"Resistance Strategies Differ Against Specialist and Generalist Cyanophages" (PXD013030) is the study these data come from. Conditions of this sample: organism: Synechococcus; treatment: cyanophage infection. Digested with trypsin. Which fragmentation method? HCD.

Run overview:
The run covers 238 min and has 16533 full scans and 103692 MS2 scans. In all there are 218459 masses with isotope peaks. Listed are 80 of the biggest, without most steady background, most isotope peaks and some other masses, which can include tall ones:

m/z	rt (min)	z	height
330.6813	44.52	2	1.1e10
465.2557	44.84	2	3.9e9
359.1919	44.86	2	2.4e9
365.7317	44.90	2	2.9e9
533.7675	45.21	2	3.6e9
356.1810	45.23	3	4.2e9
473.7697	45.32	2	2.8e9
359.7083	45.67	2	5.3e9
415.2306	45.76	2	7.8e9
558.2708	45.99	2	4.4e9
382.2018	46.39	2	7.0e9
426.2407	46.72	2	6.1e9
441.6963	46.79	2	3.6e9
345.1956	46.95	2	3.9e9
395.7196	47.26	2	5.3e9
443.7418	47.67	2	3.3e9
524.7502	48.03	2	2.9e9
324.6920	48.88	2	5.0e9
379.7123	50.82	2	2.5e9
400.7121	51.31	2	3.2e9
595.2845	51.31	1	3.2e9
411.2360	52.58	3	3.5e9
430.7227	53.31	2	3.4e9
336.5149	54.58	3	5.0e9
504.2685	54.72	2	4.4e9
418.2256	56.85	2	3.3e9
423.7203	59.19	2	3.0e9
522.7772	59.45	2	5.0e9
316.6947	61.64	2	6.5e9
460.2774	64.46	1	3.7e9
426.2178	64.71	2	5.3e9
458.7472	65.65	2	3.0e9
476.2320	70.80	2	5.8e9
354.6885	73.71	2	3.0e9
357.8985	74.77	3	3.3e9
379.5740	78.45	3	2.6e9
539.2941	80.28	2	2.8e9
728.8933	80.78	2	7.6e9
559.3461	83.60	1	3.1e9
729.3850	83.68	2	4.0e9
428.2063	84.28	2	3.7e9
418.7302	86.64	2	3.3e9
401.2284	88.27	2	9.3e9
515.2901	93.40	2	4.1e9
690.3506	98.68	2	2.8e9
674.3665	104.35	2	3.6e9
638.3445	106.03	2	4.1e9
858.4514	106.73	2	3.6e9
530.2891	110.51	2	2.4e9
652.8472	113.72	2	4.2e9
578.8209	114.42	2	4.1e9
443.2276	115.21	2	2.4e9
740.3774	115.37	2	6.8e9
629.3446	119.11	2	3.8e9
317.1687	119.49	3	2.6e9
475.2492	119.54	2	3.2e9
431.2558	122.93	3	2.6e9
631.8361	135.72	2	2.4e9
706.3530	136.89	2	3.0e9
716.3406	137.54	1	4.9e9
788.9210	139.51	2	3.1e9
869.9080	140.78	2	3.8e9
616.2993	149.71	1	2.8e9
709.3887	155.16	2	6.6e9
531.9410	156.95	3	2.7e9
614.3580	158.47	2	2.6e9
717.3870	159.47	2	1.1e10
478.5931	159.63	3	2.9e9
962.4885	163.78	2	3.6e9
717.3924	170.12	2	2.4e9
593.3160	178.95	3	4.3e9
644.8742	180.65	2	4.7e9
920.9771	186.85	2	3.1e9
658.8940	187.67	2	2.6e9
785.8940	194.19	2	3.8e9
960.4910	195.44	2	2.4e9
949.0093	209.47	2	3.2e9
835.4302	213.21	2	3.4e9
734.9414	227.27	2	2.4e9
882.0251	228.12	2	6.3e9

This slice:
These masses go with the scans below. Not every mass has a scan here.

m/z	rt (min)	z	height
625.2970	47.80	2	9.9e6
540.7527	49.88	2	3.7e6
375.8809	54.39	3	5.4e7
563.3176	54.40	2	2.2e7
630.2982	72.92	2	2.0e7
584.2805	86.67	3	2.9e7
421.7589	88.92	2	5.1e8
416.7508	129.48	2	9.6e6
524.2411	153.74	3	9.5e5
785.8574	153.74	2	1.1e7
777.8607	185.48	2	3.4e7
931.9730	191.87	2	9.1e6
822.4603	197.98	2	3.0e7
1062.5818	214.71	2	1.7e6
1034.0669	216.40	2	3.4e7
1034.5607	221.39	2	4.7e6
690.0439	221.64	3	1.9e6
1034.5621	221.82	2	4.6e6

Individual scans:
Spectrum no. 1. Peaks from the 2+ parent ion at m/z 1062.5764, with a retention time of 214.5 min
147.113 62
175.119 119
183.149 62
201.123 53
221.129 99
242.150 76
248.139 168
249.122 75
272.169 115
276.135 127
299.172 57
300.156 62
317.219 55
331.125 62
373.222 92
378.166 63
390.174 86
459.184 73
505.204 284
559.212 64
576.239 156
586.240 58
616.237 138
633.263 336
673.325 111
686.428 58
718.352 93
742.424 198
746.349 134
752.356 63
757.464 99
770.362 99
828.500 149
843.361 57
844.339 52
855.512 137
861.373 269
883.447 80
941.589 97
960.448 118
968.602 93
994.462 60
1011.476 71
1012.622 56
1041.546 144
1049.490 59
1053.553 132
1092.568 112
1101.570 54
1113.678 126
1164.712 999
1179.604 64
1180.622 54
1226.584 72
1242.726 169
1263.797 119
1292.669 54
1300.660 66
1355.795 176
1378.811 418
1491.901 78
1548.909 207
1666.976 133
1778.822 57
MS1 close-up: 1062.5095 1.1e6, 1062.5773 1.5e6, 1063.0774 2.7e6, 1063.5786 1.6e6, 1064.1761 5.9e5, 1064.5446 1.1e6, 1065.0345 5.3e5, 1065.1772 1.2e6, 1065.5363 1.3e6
Ions assigned: 175.119 [y1+ +R], 272.169 [y2+ +P], 373.222 [y3+ +T], 742.424 [y8+], 855.512 [y9+ +L], 968.602 [y10+ +I], 1164.712 [y12+ +PV], 1263.797 [y13+ +V], 1378.811 [y14+ +D], 1491.901 [y15+ +I], 1548.909 [y16+ +G], 276.135 [b2+ +(+57.02)-AF], 390.174 [b3+ +N], 505.204 [b4+ +D], 576.239 [b5+ +A], 633.263 [b6+ +G], 746.349 [b7+ +I], 861.373 [b8+ +D], 960.448 [b9+ +V], 559.212 [b5-NH3+], 616.237 [b6-NH3+], 843.361 [b8-H2O+], 844.339 [b8-NH3+], 248.139 [a2+], 718.352 [a7+], 1053.553 [precursor-H2O++], 242.150 [int. AGI], 299.172 [int. LGGA]
Best hit: (+57.02)-AFNDAGIDVPVILGGAALTPR [0.55]

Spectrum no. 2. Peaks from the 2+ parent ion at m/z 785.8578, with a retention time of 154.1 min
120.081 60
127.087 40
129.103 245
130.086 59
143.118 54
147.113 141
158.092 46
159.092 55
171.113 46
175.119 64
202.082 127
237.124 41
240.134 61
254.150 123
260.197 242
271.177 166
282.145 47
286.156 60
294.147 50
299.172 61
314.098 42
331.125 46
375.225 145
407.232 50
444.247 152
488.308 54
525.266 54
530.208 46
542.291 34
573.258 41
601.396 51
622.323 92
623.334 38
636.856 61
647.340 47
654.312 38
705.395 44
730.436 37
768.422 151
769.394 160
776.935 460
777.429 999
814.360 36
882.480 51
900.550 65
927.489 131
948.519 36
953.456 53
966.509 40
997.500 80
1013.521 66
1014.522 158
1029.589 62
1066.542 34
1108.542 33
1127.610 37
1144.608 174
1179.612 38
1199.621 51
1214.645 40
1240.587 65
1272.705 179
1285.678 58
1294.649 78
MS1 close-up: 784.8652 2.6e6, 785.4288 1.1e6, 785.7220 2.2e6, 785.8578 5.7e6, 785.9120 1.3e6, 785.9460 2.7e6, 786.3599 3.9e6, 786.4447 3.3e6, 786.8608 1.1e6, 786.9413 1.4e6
Ions assigned: 147.113 [y1+ +K], 294.147 [y2+ +M(+15.99)], 407.232 [y3+ +L], 622.323 [y5+ +SQ], 769.394 [y6+ +F], 882.480 [y7+ +I], 997.500 [y8+ +D], 1240.587 [y10+ +DQ], 202.082 [b2+ +SN], 331.125 [b3+ +E], 129.103 [y1-H2O+], 130.086 [y1-NH3+], 705.395 [y6-CH4SO+], 1108.542 [y9-NH3+], 314.098 [b3-NH3+], 120.081 [immonium F]
Best hit: SNEDQDIFSQLM(+15.99)K [0.99]

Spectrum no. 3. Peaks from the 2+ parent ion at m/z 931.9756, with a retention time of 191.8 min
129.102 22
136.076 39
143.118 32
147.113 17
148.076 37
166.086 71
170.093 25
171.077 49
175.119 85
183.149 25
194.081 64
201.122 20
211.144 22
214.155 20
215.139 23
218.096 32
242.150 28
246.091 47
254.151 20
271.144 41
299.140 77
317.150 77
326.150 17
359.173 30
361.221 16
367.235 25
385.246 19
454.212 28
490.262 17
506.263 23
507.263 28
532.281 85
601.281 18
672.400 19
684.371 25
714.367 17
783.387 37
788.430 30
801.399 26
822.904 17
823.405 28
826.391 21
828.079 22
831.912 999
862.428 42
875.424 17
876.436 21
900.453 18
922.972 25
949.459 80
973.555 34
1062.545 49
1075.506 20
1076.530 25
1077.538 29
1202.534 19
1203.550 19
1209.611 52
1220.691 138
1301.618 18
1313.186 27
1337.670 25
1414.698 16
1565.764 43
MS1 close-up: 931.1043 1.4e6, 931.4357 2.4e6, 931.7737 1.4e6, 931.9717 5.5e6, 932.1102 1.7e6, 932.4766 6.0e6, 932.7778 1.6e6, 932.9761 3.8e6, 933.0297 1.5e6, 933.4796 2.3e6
Ions assigned: 175.119 [y1+ +R], 361.221 [y3+ +SV], 490.262 [y4+ +E], 862.428 [y8+], 949.459 [y9+ +S], 1062.545 [y10+ +L], 1209.611 [y11+ +F], 1337.670 [y12+ +Q], 1565.764 [y14+ +PM], 783.387 [y14++], 831.912 [y15++ +P], 875.424 [y16++ +S], 201.122 [b2+ +LS], 801.399 [b7+], 822.904 [y15-H2O++], 823.405 [y15-NH3++], 922.972 [precursor-H2O++], 454.212 [int. PPMQ], 601.281 [int. PPMQF], 714.367 [int. PPMQFL]
Best hit: LSPPMQFLSGSVEESVR [0.99]

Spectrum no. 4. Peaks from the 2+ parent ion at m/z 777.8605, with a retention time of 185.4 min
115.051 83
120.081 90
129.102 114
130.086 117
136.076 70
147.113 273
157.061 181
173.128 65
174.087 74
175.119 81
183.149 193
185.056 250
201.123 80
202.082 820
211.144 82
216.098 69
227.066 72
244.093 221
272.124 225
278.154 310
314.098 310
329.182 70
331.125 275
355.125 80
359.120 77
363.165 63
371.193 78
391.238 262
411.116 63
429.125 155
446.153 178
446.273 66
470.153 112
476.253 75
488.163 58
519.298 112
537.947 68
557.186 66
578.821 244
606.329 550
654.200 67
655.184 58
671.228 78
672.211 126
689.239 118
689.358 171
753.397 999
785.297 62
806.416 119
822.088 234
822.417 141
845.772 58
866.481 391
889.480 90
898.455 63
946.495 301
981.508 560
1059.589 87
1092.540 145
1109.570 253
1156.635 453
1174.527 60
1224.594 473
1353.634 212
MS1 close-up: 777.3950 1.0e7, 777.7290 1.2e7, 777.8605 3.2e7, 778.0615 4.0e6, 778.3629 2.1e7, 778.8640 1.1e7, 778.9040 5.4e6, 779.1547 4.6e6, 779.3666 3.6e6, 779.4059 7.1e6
Against scan 2, this peptide measures about 15.99 Da lighter. The peaks in common include scan 2's b2+, b3+ and y1+. Shifted by that mass: scan 2's y2+ to 278.154, y3+ to 391.238, y5+ to 606.329, y6+ to 753.397, y7+ to 866.481.
Ions assigned: 147.113 [y1+ +K], 278.154 [y2+ +M], 391.238 [y3+ +L], 519.298 [y4+ +Q], 606.329 [y5+ +S], 753.397 [y6+ +F], 866.481 [y7+ +I], 981.508 [y8+ +D], 1109.570 [y9+ +Q], 1224.594 [y10+ +D], 1353.634 [y11+ +E], 202.082 [b2+ +SN], 331.125 [b3+ +E], 446.153 [b4+ +D], 689.239 [b6+ +QD], 129.102 [y1-H2O+], 130.086 [y1-NH3+], 1092.540 [y9-NH3+], 185.056 [b2-NH3+], 314.098 [b3-NH3+], 429.125 [b4-NH3+], 557.186 [b5-NH3+], 671.228 [b6-H2O+], 672.211 [b6-NH3+], 785.297 [b7-NH3+], 174.087 [a2+], 216.098 [int. SQ], 244.093 [int. NE], 329.182 [int. SQL], 359.120 [int. NED], 363.165 [int. FSQ], 476.253 [int. IFSQ], 488.163 [int. EDQD], 120.081 [immonium F]
Best hit: SNEDQDIFSQLMK [0.99]
Probably co-isolated: GDVVFDQEGQVPLGSINEAISR/3 at m/z 777.39, with 175.119 [y1+], 272.124 [b3+], 371.193 [b4+], 446.273 [y4+], 689.358 [y6+], 889.480 [y8+], 946.495 [y9+], 1156.635 [y11+]

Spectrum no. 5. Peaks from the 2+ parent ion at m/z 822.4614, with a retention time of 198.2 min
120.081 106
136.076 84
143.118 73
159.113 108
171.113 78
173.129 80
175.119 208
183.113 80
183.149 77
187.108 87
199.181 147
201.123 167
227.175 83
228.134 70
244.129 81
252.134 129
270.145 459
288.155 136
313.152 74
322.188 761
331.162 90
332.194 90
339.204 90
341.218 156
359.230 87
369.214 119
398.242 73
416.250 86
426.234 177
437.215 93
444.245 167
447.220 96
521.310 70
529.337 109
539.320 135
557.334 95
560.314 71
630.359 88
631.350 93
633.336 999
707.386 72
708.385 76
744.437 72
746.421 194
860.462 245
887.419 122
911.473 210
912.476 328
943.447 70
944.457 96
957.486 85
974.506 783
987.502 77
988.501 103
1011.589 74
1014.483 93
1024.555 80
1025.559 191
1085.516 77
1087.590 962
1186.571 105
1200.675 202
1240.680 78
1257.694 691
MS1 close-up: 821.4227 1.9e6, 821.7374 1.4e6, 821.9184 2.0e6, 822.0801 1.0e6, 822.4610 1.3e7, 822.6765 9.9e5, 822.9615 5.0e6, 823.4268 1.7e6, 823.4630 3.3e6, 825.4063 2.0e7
Ions assigned: 175.119 [y1+ +R], 322.188 [y2+ +F], 437.215 [y3+ +D], 633.336 [y5+ +PV], 746.421 [y6+ +L], 860.462 [y7+ +N], 974.506 [y8+ +N], 1087.590 [y9+ +I], 1200.675 [y10+ +I], 1257.694 [y11+ +G], 201.123 [b2+ +LS], 288.155 [b3+ +S], 444.245 [b5+ +VG], 557.334 [b6+ +I], 1011.589 [b10+], 957.486 [y8-NH3+], 1240.680 [y11-NH3+], 183.113 [b2-H2O+], 270.145 [b3-H2O+], 369.214 [b4-H2O+], 426.234 [b5-H2O+], 539.320 [b6-H2O+], 173.129 [a2+], 416.250 [a5+], 529.337 [a6+], 143.118 [int. GI-CO], 159.113 [int. SV-CO], 171.113 [int. GI], 187.108 [int. SV], 199.181 [int. II-CO], 227.175 [int. II], 228.134 [int. IN], 244.129 [int. SVG], 331.162 [int. SSVG], 341.218 [int. IIN], 398.242 [int. GIIN], 120.081 [immonium F]
Best hit: LSSVGIINNLPVDFR [0.99]

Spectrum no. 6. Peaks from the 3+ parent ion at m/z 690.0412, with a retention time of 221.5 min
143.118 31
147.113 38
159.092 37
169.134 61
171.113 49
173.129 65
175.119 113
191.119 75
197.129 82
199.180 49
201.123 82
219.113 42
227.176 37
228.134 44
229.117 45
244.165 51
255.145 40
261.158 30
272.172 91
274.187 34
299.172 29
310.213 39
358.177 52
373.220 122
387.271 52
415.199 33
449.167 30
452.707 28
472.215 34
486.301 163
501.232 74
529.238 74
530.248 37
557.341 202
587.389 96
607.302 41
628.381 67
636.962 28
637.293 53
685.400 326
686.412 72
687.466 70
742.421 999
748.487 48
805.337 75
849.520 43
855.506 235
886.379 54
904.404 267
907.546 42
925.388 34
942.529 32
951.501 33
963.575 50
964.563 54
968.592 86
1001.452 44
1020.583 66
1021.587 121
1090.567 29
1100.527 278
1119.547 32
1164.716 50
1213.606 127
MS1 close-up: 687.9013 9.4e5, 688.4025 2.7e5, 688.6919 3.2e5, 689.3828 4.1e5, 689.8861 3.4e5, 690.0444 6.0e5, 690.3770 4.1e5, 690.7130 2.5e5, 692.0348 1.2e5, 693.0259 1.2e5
Ions assigned: 175.119 [y1+ +R], 272.172 [y2+ +P], 373.220 [y3+ +T], 486.301 [y4+ +L], 557.341 [y5+ +A], 628.381 [y6+ +A], 685.400 [y7+ +G], 742.421 [y8+ +G], 855.506 [y9+ +L], 968.592 [y10+ +I], 1164.716 [y12+ +PV], 219.113 [b2+ +AF], 449.167 [b4+ +N(+0.98)D], 805.337 [b8+], 904.404 [b9+ +V], 1001.452 [b10+ +P], 1100.527 [b11+ +V], 1213.606 [b12+ +I], 255.145 [y2-NH3+], 191.119 [a2+], 143.118 [int. GI-CO], 169.134 [int. VP-CO], 171.113 [int. GI], 197.129 [int. VP], 199.180 [int. IL-CO], 201.123 [int. ID-CO], 227.176 [int. IL], 228.134 [int. LGG], 229.117 [int. ID], 299.172 [int. LGGA], 310.213 [int. PVI]
Best hit: AFN(+0.98)DAGIDVPVILGGAALTPR [0.95]

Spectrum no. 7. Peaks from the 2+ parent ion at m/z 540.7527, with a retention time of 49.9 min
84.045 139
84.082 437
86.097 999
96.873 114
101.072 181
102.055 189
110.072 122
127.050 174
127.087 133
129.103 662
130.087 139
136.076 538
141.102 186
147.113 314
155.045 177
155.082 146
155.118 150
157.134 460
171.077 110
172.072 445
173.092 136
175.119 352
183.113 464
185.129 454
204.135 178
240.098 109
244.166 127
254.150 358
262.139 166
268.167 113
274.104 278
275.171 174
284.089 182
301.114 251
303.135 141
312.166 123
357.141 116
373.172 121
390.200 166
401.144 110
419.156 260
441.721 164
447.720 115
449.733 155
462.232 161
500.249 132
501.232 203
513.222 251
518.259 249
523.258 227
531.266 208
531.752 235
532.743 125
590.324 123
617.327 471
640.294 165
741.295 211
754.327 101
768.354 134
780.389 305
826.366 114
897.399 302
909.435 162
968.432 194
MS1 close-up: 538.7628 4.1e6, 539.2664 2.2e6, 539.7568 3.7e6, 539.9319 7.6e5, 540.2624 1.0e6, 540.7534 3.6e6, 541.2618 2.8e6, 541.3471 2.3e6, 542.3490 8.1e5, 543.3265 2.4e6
Ions assigned: 147.113 [y1+ +K], 262.139 [y2+ +N(+0.98)], 390.200 [y3+ +Q], 518.259 [y4+ +Q], 617.327 [y5+ +V], 780.389 [y6+ +Y], 909.435 [y7+ +E], 172.072 [b2+ +GN], 301.114 [b3+ +E], 129.103 [y1-H2O+], 130.087 [y1-NH3+], 373.172 [y3-NH3+], 500.249 [y4-H2O+], 501.232 [y4-NH3+], 155.045 [b2-NH3+], 284.089 [b3-NH3+], 531.752 [precursor-H2O++], 84.045 [immonium E-H2O], 84.082 [immonium K-NH3], 101.072 [immonium Q], 102.055 [immonium E], 136.076 [immonium Y]
Best hit: GNEYVQQN(+0.98)K [0.99]

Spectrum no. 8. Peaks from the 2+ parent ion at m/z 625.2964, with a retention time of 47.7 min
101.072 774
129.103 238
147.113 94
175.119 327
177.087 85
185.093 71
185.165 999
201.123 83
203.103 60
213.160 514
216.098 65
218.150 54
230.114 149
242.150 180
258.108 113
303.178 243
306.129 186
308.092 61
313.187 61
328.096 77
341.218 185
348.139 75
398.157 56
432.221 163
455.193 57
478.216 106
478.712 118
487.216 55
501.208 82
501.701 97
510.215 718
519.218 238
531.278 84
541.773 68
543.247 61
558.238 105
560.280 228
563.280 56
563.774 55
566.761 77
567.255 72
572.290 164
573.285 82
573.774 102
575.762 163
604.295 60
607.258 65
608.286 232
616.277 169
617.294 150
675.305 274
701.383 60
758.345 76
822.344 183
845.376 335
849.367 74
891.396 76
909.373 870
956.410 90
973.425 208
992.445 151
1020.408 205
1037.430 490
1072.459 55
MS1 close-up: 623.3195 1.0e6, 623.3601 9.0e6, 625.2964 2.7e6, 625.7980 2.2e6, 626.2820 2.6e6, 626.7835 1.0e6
Ions assigned: 175.119 [y1+ +R], 303.178 [y2+ +Q], 432.221 [y3+ +E], 560.280 [y4+ +Q], 675.305 [y5+ +D], 822.344 [y6+ +M(+15.99)], 909.373 [y7+ +S], 455.193 [y7++], 1037.430 [y8+ +Q], 519.218 [y8++], 575.762 [y9++ +L], 213.160 [b2+ +VL], 341.218 [b3+ +Q], 543.247 [y4-NH3+], 758.345 [y6-CH4SO+], 845.376 [y7-CH4SO+], 1020.408 [y8-NH3+], 510.215 [y8-H2O++], 566.761 [y9-H2O++], 185.165 [a2+], 216.098 [int. QS], 230.114 [int. QE-CO], 242.150 [int. LQ], 258.108 [int. QE], 101.072 [immonium Q]
Best hit: VLQSM(+15.99)DQEQR [0.99]

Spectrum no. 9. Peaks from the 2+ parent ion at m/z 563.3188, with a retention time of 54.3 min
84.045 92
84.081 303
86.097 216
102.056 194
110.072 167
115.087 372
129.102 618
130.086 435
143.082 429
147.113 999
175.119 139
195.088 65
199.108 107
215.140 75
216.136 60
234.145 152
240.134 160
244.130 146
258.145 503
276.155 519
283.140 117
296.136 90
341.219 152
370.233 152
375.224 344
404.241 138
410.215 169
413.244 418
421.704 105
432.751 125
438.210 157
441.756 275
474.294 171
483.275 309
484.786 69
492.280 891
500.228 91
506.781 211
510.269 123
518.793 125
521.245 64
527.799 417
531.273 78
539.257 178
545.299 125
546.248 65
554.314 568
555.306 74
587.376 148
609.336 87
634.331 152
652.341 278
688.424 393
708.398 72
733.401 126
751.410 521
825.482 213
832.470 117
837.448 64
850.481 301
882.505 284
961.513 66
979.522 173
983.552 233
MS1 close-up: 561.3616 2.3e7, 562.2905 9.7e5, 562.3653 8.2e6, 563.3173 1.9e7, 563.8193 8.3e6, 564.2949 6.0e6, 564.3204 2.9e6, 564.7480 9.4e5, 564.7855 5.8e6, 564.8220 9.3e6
Ions assigned: 147.113 [y1+ +K], 276.155 [y2+ +E], 375.224 [y3+ +V], 474.294 [y4+ +V], 587.376 [y5+ +I], 688.424 [y6+ +T], 825.482 [y7+ +H], 413.244 [y7++], 882.505 [y8+ +G], 441.756 [y8++], 983.552 [y9+ +T], 492.280 [y9++], 527.799 [y10++ +A], 143.082 [b2+ +AA], 244.130 [b3+ +T], 438.210 [b5+ +GH], 539.257 [b6+ +T], 652.341 [b7+ +I], 751.410 [b8+ +V], 850.481 [b9+ +V], 979.522 [b10+ +E], 129.102 [y1-H2O+], 130.086 [y1-NH3+], 258.145 [y2-H2O+], 404.241 [y7-H2O++], 432.751 [y8-H2O++], 483.275 [y9-H2O++], 518.793 [y10-H2O++], 283.140 [b4-H2O+], 521.245 [b6-H2O+], 634.331 [b7-H2O+], 733.401 [b8-H2O+], 832.470 [b9-H2O+], 961.513 [b10-H2O+], 115.087 [a2+], 216.136 [a3+], 410.215 [a5+], 554.314 [precursor-H2O++], 195.088 [int. GH], 215.140 [int. TI], 296.136 [int. TGH], 84.045 [immonium E-H2O], 84.081 [immonium K-NH3], 86.097 [immonium L/I], 102.056 [immonium E], 110.072 [immonium H]
Best hit: AATGHTIVVEK [0.99]

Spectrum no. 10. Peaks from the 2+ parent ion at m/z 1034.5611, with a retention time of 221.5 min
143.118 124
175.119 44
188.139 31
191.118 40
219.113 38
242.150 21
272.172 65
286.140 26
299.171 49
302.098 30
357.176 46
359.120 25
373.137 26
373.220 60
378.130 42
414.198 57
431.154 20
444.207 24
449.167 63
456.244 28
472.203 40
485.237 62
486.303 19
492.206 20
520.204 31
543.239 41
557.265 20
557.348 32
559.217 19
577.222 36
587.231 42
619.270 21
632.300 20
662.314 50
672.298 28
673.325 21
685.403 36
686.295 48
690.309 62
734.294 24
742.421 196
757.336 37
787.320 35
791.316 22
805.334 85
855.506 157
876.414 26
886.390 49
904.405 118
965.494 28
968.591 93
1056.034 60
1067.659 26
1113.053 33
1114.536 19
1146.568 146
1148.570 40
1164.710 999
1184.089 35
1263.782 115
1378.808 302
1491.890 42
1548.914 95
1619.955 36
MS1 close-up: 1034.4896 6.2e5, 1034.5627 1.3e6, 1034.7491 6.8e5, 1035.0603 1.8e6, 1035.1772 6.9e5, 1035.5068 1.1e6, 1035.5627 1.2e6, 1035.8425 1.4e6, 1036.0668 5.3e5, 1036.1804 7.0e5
Same neutral mass as scan 6, at another charge and at about the same time. Shared peaks include scan 6's y2+, y3+, y4+, y7+, y8+, y9+, y10+ and y12+.
Ions assigned: 175.119 [y1+ +R], 272.172 [y2+ +P], 373.220 [y3+ +T], 486.303 [y4+ +L], 685.403 [y7+ +GAA], 742.421 [y8+ +G], 855.506 [y9+ +L], 968.591 [y10+ +I], 1067.659 [y11+ +V], 1164.710 [y12+ +P], 1263.782 [y13+ +V], 1378.808 [y14+ +D], 1491.890 [y15+ +I], 1548.914 [y16+ +G], 1619.955 [y17+ +A], 219.113 [b2+ +AF], 449.167 [b4+ +N(+0.98)D], 520.204 [b5+ +A], 577.222 [b6+ +G], 690.309 [b7+ +I], 805.334 [b8+ +D], 904.405 [b9+ +V], 431.154 [b4-H2O+], 559.217 [b6-H2O+], 672.298 [b7-H2O+], 787.320 [b8-H2O+], 886.390 [b9-H2O+], 191.118 [a2+], 492.206 [a5+], 662.314 [a7+], 876.414 [a9+], 242.150 [int. AGI], 286.140 [int. GID], 299.171 [int. LGGA], 302.098 [int. N(+0.98)DA], 357.176 [int. DAGI], 359.120 [int. N(+0.98)DAG], 378.130 [int. FN(+0.98)D]
Best hit: AFN(+0.98)DAGIDVPVILGGAALTPR [0.98]

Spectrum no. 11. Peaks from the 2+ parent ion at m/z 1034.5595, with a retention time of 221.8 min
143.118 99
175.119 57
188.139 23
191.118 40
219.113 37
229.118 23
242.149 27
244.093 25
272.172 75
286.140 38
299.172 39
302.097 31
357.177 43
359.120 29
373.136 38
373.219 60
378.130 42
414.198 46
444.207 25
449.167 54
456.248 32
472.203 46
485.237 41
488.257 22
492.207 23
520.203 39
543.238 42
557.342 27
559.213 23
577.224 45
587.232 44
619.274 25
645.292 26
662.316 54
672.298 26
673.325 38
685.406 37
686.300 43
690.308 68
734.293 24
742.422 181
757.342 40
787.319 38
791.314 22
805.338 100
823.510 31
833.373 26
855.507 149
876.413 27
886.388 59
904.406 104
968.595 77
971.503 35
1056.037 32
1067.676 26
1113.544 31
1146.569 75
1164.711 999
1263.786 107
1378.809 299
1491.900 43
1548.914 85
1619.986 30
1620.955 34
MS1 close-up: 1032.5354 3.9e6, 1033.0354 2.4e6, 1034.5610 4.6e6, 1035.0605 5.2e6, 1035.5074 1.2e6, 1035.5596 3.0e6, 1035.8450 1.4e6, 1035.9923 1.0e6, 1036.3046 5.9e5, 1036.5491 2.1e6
The same neutral mass as scan 6, at another charge and at about the same time. Recurring here: that scan's y2+, y3+, y5+, y7+, y8+, y9+, y10+ and y12+.
Ions assigned: 175.119 [y1+ +R], 272.172 [y2+ +P], 373.219 [y3+ +T], 557.342 [y5+ +AL], 685.406 [y7+ +GA], 742.422 [y8+ +G], 855.507 [y9+ +L], 968.595 [y10+ +I], 1164.711 [y12+ +PV], 1263.786 [y13+ +V], 1378.809 [y14+ +D], 1491.900 [y15+ +I], 1548.914 [y16+ +G], 219.113 [b2+ +AF], 449.167 [b4+ +N(+0.98)D], 520.203 [b5+ +A], 577.224 [b6+ +G], 690.308 [b7+ +I], 805.338 [b8+ +D], 904.406 [b9+ +V], 559.213 [b6-H2O+], 672.298 [b7-H2O+], 886.388 [b9-H2O+], 191.118 [a2+], 492.207 [a5+], 662.316 [a7+], 876.413 [a9+], 229.118 [int. ID], 242.149 [int. AGI], 244.093 [int. DAG], 286.140 [int. GID], 299.172 [int. LGGA], 302.097 [int. N(+0.98)DA], 357.177 [int. DAGI], 359.120 [int. N(+0.98)DAG], 378.130 [int. FN(+0.98)D]
Best hit: AFN(+0.98)DAGIDVPVILGGAALTPR [0.95]

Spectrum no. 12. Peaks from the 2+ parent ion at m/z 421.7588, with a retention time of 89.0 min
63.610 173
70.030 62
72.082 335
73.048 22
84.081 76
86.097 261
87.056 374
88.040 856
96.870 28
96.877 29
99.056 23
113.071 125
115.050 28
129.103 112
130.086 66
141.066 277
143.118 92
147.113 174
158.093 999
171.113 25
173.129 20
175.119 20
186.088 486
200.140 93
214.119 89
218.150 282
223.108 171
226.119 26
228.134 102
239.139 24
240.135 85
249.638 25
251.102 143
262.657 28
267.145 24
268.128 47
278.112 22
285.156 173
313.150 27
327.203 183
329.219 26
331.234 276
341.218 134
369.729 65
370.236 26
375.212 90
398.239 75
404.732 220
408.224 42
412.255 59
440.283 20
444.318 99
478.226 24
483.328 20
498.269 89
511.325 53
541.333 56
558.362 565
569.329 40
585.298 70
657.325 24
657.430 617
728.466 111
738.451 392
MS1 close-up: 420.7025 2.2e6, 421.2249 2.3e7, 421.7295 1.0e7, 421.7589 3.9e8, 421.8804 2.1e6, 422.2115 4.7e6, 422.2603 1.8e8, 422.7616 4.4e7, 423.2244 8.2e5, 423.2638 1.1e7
Ions assigned: 147.113 [y1+ +K], 218.150 [y2+ +A], 331.234 [y3+ +L], 444.318 [y4+ +I], 558.362 [y5+ +N], 657.430 [y6+ +V], 329.219 [y6++], 728.466 [y7+ +A], 186.088 [b2+ +NA], 285.156 [b3+ +V], 129.103 [y1-H2O+], 130.086 [y1-NH3+], 200.140 [y2-H2O+], 541.333 [y5-NH3+], 267.145 [b3-H2O+], 268.128 [b3-NH3+], 87.056 [a1+], 158.093 [a2+], 143.118 [int. AV-CO], 171.113 [int. AV], 214.119 [int. VN], 228.134 [int. NI], 327.203 [int. VNI], 341.218 [int. NIL], 398.239 [int. AVNI], 412.255 [int. NILA], 72.082 [immonium V], 84.081 [immonium K-NH3], 86.097 [immonium L/I]
Best hit: NAVNILAK [0.99]

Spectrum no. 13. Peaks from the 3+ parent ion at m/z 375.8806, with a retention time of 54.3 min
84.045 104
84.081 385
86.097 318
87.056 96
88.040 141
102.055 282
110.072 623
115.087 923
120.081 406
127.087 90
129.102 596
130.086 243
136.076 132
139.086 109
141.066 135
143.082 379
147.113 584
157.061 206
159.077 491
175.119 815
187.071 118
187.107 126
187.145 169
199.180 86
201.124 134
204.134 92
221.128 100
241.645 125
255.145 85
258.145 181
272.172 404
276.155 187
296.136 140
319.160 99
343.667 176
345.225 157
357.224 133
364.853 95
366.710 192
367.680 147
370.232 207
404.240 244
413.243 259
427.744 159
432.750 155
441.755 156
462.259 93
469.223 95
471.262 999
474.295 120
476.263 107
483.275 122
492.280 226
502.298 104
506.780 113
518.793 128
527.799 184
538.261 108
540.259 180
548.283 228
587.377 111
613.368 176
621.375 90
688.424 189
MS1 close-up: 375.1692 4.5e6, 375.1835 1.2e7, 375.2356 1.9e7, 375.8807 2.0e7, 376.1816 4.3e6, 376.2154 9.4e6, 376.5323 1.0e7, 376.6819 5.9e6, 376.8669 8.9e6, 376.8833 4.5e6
Same neutral mass as scan 9, at another charge and at about the same time. The peaks in common include that scan's y2+, y4+, y5+, y6+, y7++, y8++, y9++ and y10++.
Ions assigned: 147.113 [y1+ +K], 276.155 [y2+ +E], 474.295 [y4+ +VV], 587.377 [y5+ +I], 688.424 [y6+ +T], 413.243 [y7++ +H], 441.755 [y8++ +G], 492.280 [y9++ +T], 527.799 [y10++ +A], 143.082 [b2+ +AA], 129.102 [y1-H2O+], 130.086 [y1-NH3+], 258.145 [y2-H2O+], 404.240 [y7-H2O++], 432.750 [y8-H2O++], 483.275 [y9-H2O++], 518.793 [y10-H2O++], 115.087 [a2+], 296.136 [int. TGH], 84.045 [immonium E-H2O], 84.081 [immonium K-NH3], 86.097 [immonium L/I], 102.055 [immonium E], 110.072 [immonium H]
Best hit: AATGHTIVVEK [0.99]

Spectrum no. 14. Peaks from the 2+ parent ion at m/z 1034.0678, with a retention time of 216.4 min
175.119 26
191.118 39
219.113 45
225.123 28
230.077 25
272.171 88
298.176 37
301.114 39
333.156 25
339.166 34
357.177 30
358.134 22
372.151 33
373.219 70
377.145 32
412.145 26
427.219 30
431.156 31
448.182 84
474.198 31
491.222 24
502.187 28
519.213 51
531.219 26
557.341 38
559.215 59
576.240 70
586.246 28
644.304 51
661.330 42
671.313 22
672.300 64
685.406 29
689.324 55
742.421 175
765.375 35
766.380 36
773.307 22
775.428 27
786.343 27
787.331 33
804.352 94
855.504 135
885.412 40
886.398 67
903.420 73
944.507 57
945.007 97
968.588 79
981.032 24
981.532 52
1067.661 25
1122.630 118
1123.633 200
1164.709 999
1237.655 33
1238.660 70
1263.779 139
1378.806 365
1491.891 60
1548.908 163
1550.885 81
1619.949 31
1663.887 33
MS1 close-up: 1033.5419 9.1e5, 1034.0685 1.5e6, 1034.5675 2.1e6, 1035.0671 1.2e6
Compared with scan 6, this peptide measures about 0.98 Da lighter. Recurring here: scan 6's y2+, y3+, y5+, y7+, y8+, y9+, y10+ and y12+. Shifted by that mass: scan 6's b4+ to 448.182, b8+ to 804.352, b9+ to 903.420.
Ions assigned: 175.119 [y1+ +R], 272.171 [y2+ +P], 373.219 [y3+ +T], 557.341 [y5+ +AL], 685.406 [y7+ +GA], 742.421 [y8+ +G], 855.504 [y9+ +L], 968.588 [y10+ +I], 1067.661 [y11+ +V], 1164.709 [y12+ +P], 1263.779 [y13+ +V], 1378.806 [y14+ +D], 1491.891 [y15+ +I], 1548.908 [y16+ +G], 1619.949 [y17+ +A], 219.113 [b2+ +AF], 333.156 [b3+ +N], 448.182 [b4+ +D], 576.240 [b6+ +AG], 689.324 [b7+ +I], 804.352 [b8+ +D], 903.420 [b9+ +V], 431.156 [b4-NH3+], 559.215 [b6-NH3+], 671.313 [b7-H2O+], 672.300 [b7-NH3+], 786.343 [b8-H2O+], 787.331 [b8-NH3+], 885.412 [b9-H2O+], 886.398 [b9-NH3+], 191.118 [a2+], 661.330 [a7+], 230.077 [int. ND], 301.114 [int. NDA], 357.177 [int. DAGI], 358.134 [int. NDAG], 377.145 [int. FND]
Best hit: AFNDAGIDVPVILGGAALTPR [0.99]

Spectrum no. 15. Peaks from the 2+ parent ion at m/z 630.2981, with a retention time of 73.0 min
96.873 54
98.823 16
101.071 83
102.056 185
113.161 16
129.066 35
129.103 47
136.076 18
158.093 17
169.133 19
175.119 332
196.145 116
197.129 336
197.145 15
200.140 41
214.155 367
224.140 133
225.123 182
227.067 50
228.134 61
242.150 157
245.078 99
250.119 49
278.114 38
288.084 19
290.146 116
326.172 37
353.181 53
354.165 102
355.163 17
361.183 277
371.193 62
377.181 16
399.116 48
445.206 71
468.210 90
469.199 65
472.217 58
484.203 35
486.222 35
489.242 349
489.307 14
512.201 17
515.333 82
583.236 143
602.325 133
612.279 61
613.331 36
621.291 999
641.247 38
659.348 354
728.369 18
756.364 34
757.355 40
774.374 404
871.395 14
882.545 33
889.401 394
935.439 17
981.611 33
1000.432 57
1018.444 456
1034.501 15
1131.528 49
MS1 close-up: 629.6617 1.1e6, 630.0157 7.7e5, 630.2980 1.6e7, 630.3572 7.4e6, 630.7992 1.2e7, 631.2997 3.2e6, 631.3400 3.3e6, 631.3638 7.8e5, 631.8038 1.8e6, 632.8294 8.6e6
Ions assigned: 175.119 [y1+ +R], 290.146 [y2+ +D], 361.183 [y3+ +A], 489.242 [y4+ +Q], 602.325 [y5+ +I], 659.348 [y6+ +G], 774.374 [y7+ +N(+0.98)], 889.401 [y8+ +D], 445.206 [y8++], 1018.444 [y9+ +E], 1131.528 [y10+ +L], 242.150 [b2+ +QL], 371.193 [b3+ +E], 486.222 [b4+ +D], 158.093 [y1-NH3+], 472.217 [y4-NH3+], 756.364 [y7-H2O+], 757.355 [y7-NH3+], 871.395 [y8-H2O+], 1000.432 [y9-H2O+], 224.140 [b2-H2O+], 225.123 [b2-NH3+], 353.181 [b3-H2O+], 354.165 [b3-NH3+], 468.210 [b4-H2O+], 583.236 [b5-H2O+], 641.247 [b6-NH3+], 101.071 [a1+], 214.155 [a2+], 621.291 [precursor-H2O++], 227.067 [int. ED-H2O], 245.078 [int. ED], 288.084 [int. DN(+0.98)G], 102.056 [immonium E]
Best hit: QLEDN(+0.98)GIQADR [0.99]

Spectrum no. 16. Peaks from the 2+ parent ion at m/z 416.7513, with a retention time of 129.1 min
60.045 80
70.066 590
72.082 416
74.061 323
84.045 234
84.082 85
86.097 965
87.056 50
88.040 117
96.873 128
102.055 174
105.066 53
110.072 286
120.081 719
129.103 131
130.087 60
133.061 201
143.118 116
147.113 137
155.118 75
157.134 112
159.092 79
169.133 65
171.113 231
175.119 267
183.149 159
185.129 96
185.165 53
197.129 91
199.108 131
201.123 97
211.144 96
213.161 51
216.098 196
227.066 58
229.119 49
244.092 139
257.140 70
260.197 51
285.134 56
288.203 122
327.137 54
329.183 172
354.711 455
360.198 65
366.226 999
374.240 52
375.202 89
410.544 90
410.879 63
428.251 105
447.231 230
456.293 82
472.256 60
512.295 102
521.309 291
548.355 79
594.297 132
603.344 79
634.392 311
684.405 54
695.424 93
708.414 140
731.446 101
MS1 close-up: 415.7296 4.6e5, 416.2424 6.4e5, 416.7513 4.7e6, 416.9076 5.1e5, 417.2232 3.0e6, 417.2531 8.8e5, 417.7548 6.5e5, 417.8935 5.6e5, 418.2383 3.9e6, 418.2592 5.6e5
Ions assigned: 147.113 [y1+ +K], 260.197 [y2+ +I], 374.240 [y3+ +N], 521.309 [y4+ +F], 634.392 [y5+ +L], 731.446 [y6+ +P], 366.226 [y6++], 199.108 [b2+ +TP], 129.103 [y1-H2O+], 130.087 [y1-NH3+], 74.061 [a1+], 171.113 [a2+], 183.149 [int. PL-CO], 211.144 [int. PL], 375.202 [int. LFN], 472.256 [int. PLFN], 70.066 [immonium P], 84.082 [immonium K-NH3], 86.097 [immonium L/I], 87.056 [immonium N], 120.081 [immonium F]
Best hit: TPLFNIK [0.99]

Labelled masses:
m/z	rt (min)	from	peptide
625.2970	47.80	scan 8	VLQSM(+15.99)DQEQR
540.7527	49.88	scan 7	GNEYVQQN(+0.98)K
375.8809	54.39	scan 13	AATGHTIVVEK
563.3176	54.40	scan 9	AATGHTIVVEK
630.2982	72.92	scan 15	QLEDN(+0.98)GIQADR
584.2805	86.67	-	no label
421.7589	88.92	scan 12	NAVNILAK
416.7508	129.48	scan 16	TPLFNIK
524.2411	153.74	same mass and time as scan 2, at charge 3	SNEDQDIFSQLM(+15.99)K
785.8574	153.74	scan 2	SNEDQDIFSQLM(+15.99)K
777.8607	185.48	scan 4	SNEDQDIFSQLMK
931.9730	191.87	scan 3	LSPPMQFLSGSVEESVR
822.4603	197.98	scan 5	LSSVGIINNLPVDFR
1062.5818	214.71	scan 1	(+57.02)-AFNDAGIDVPVILGGAALTPR (uncertain)
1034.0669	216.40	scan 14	AFNDAGIDVPVILGGAALTPR
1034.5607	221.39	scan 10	AFN(+0.98)DAGIDVPVILGGAALTPR
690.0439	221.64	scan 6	AFN(+0.98)DAGIDVPVILGGAALTPR
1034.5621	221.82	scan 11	AFN(+0.98)DAGIDVPVILGGAALTPR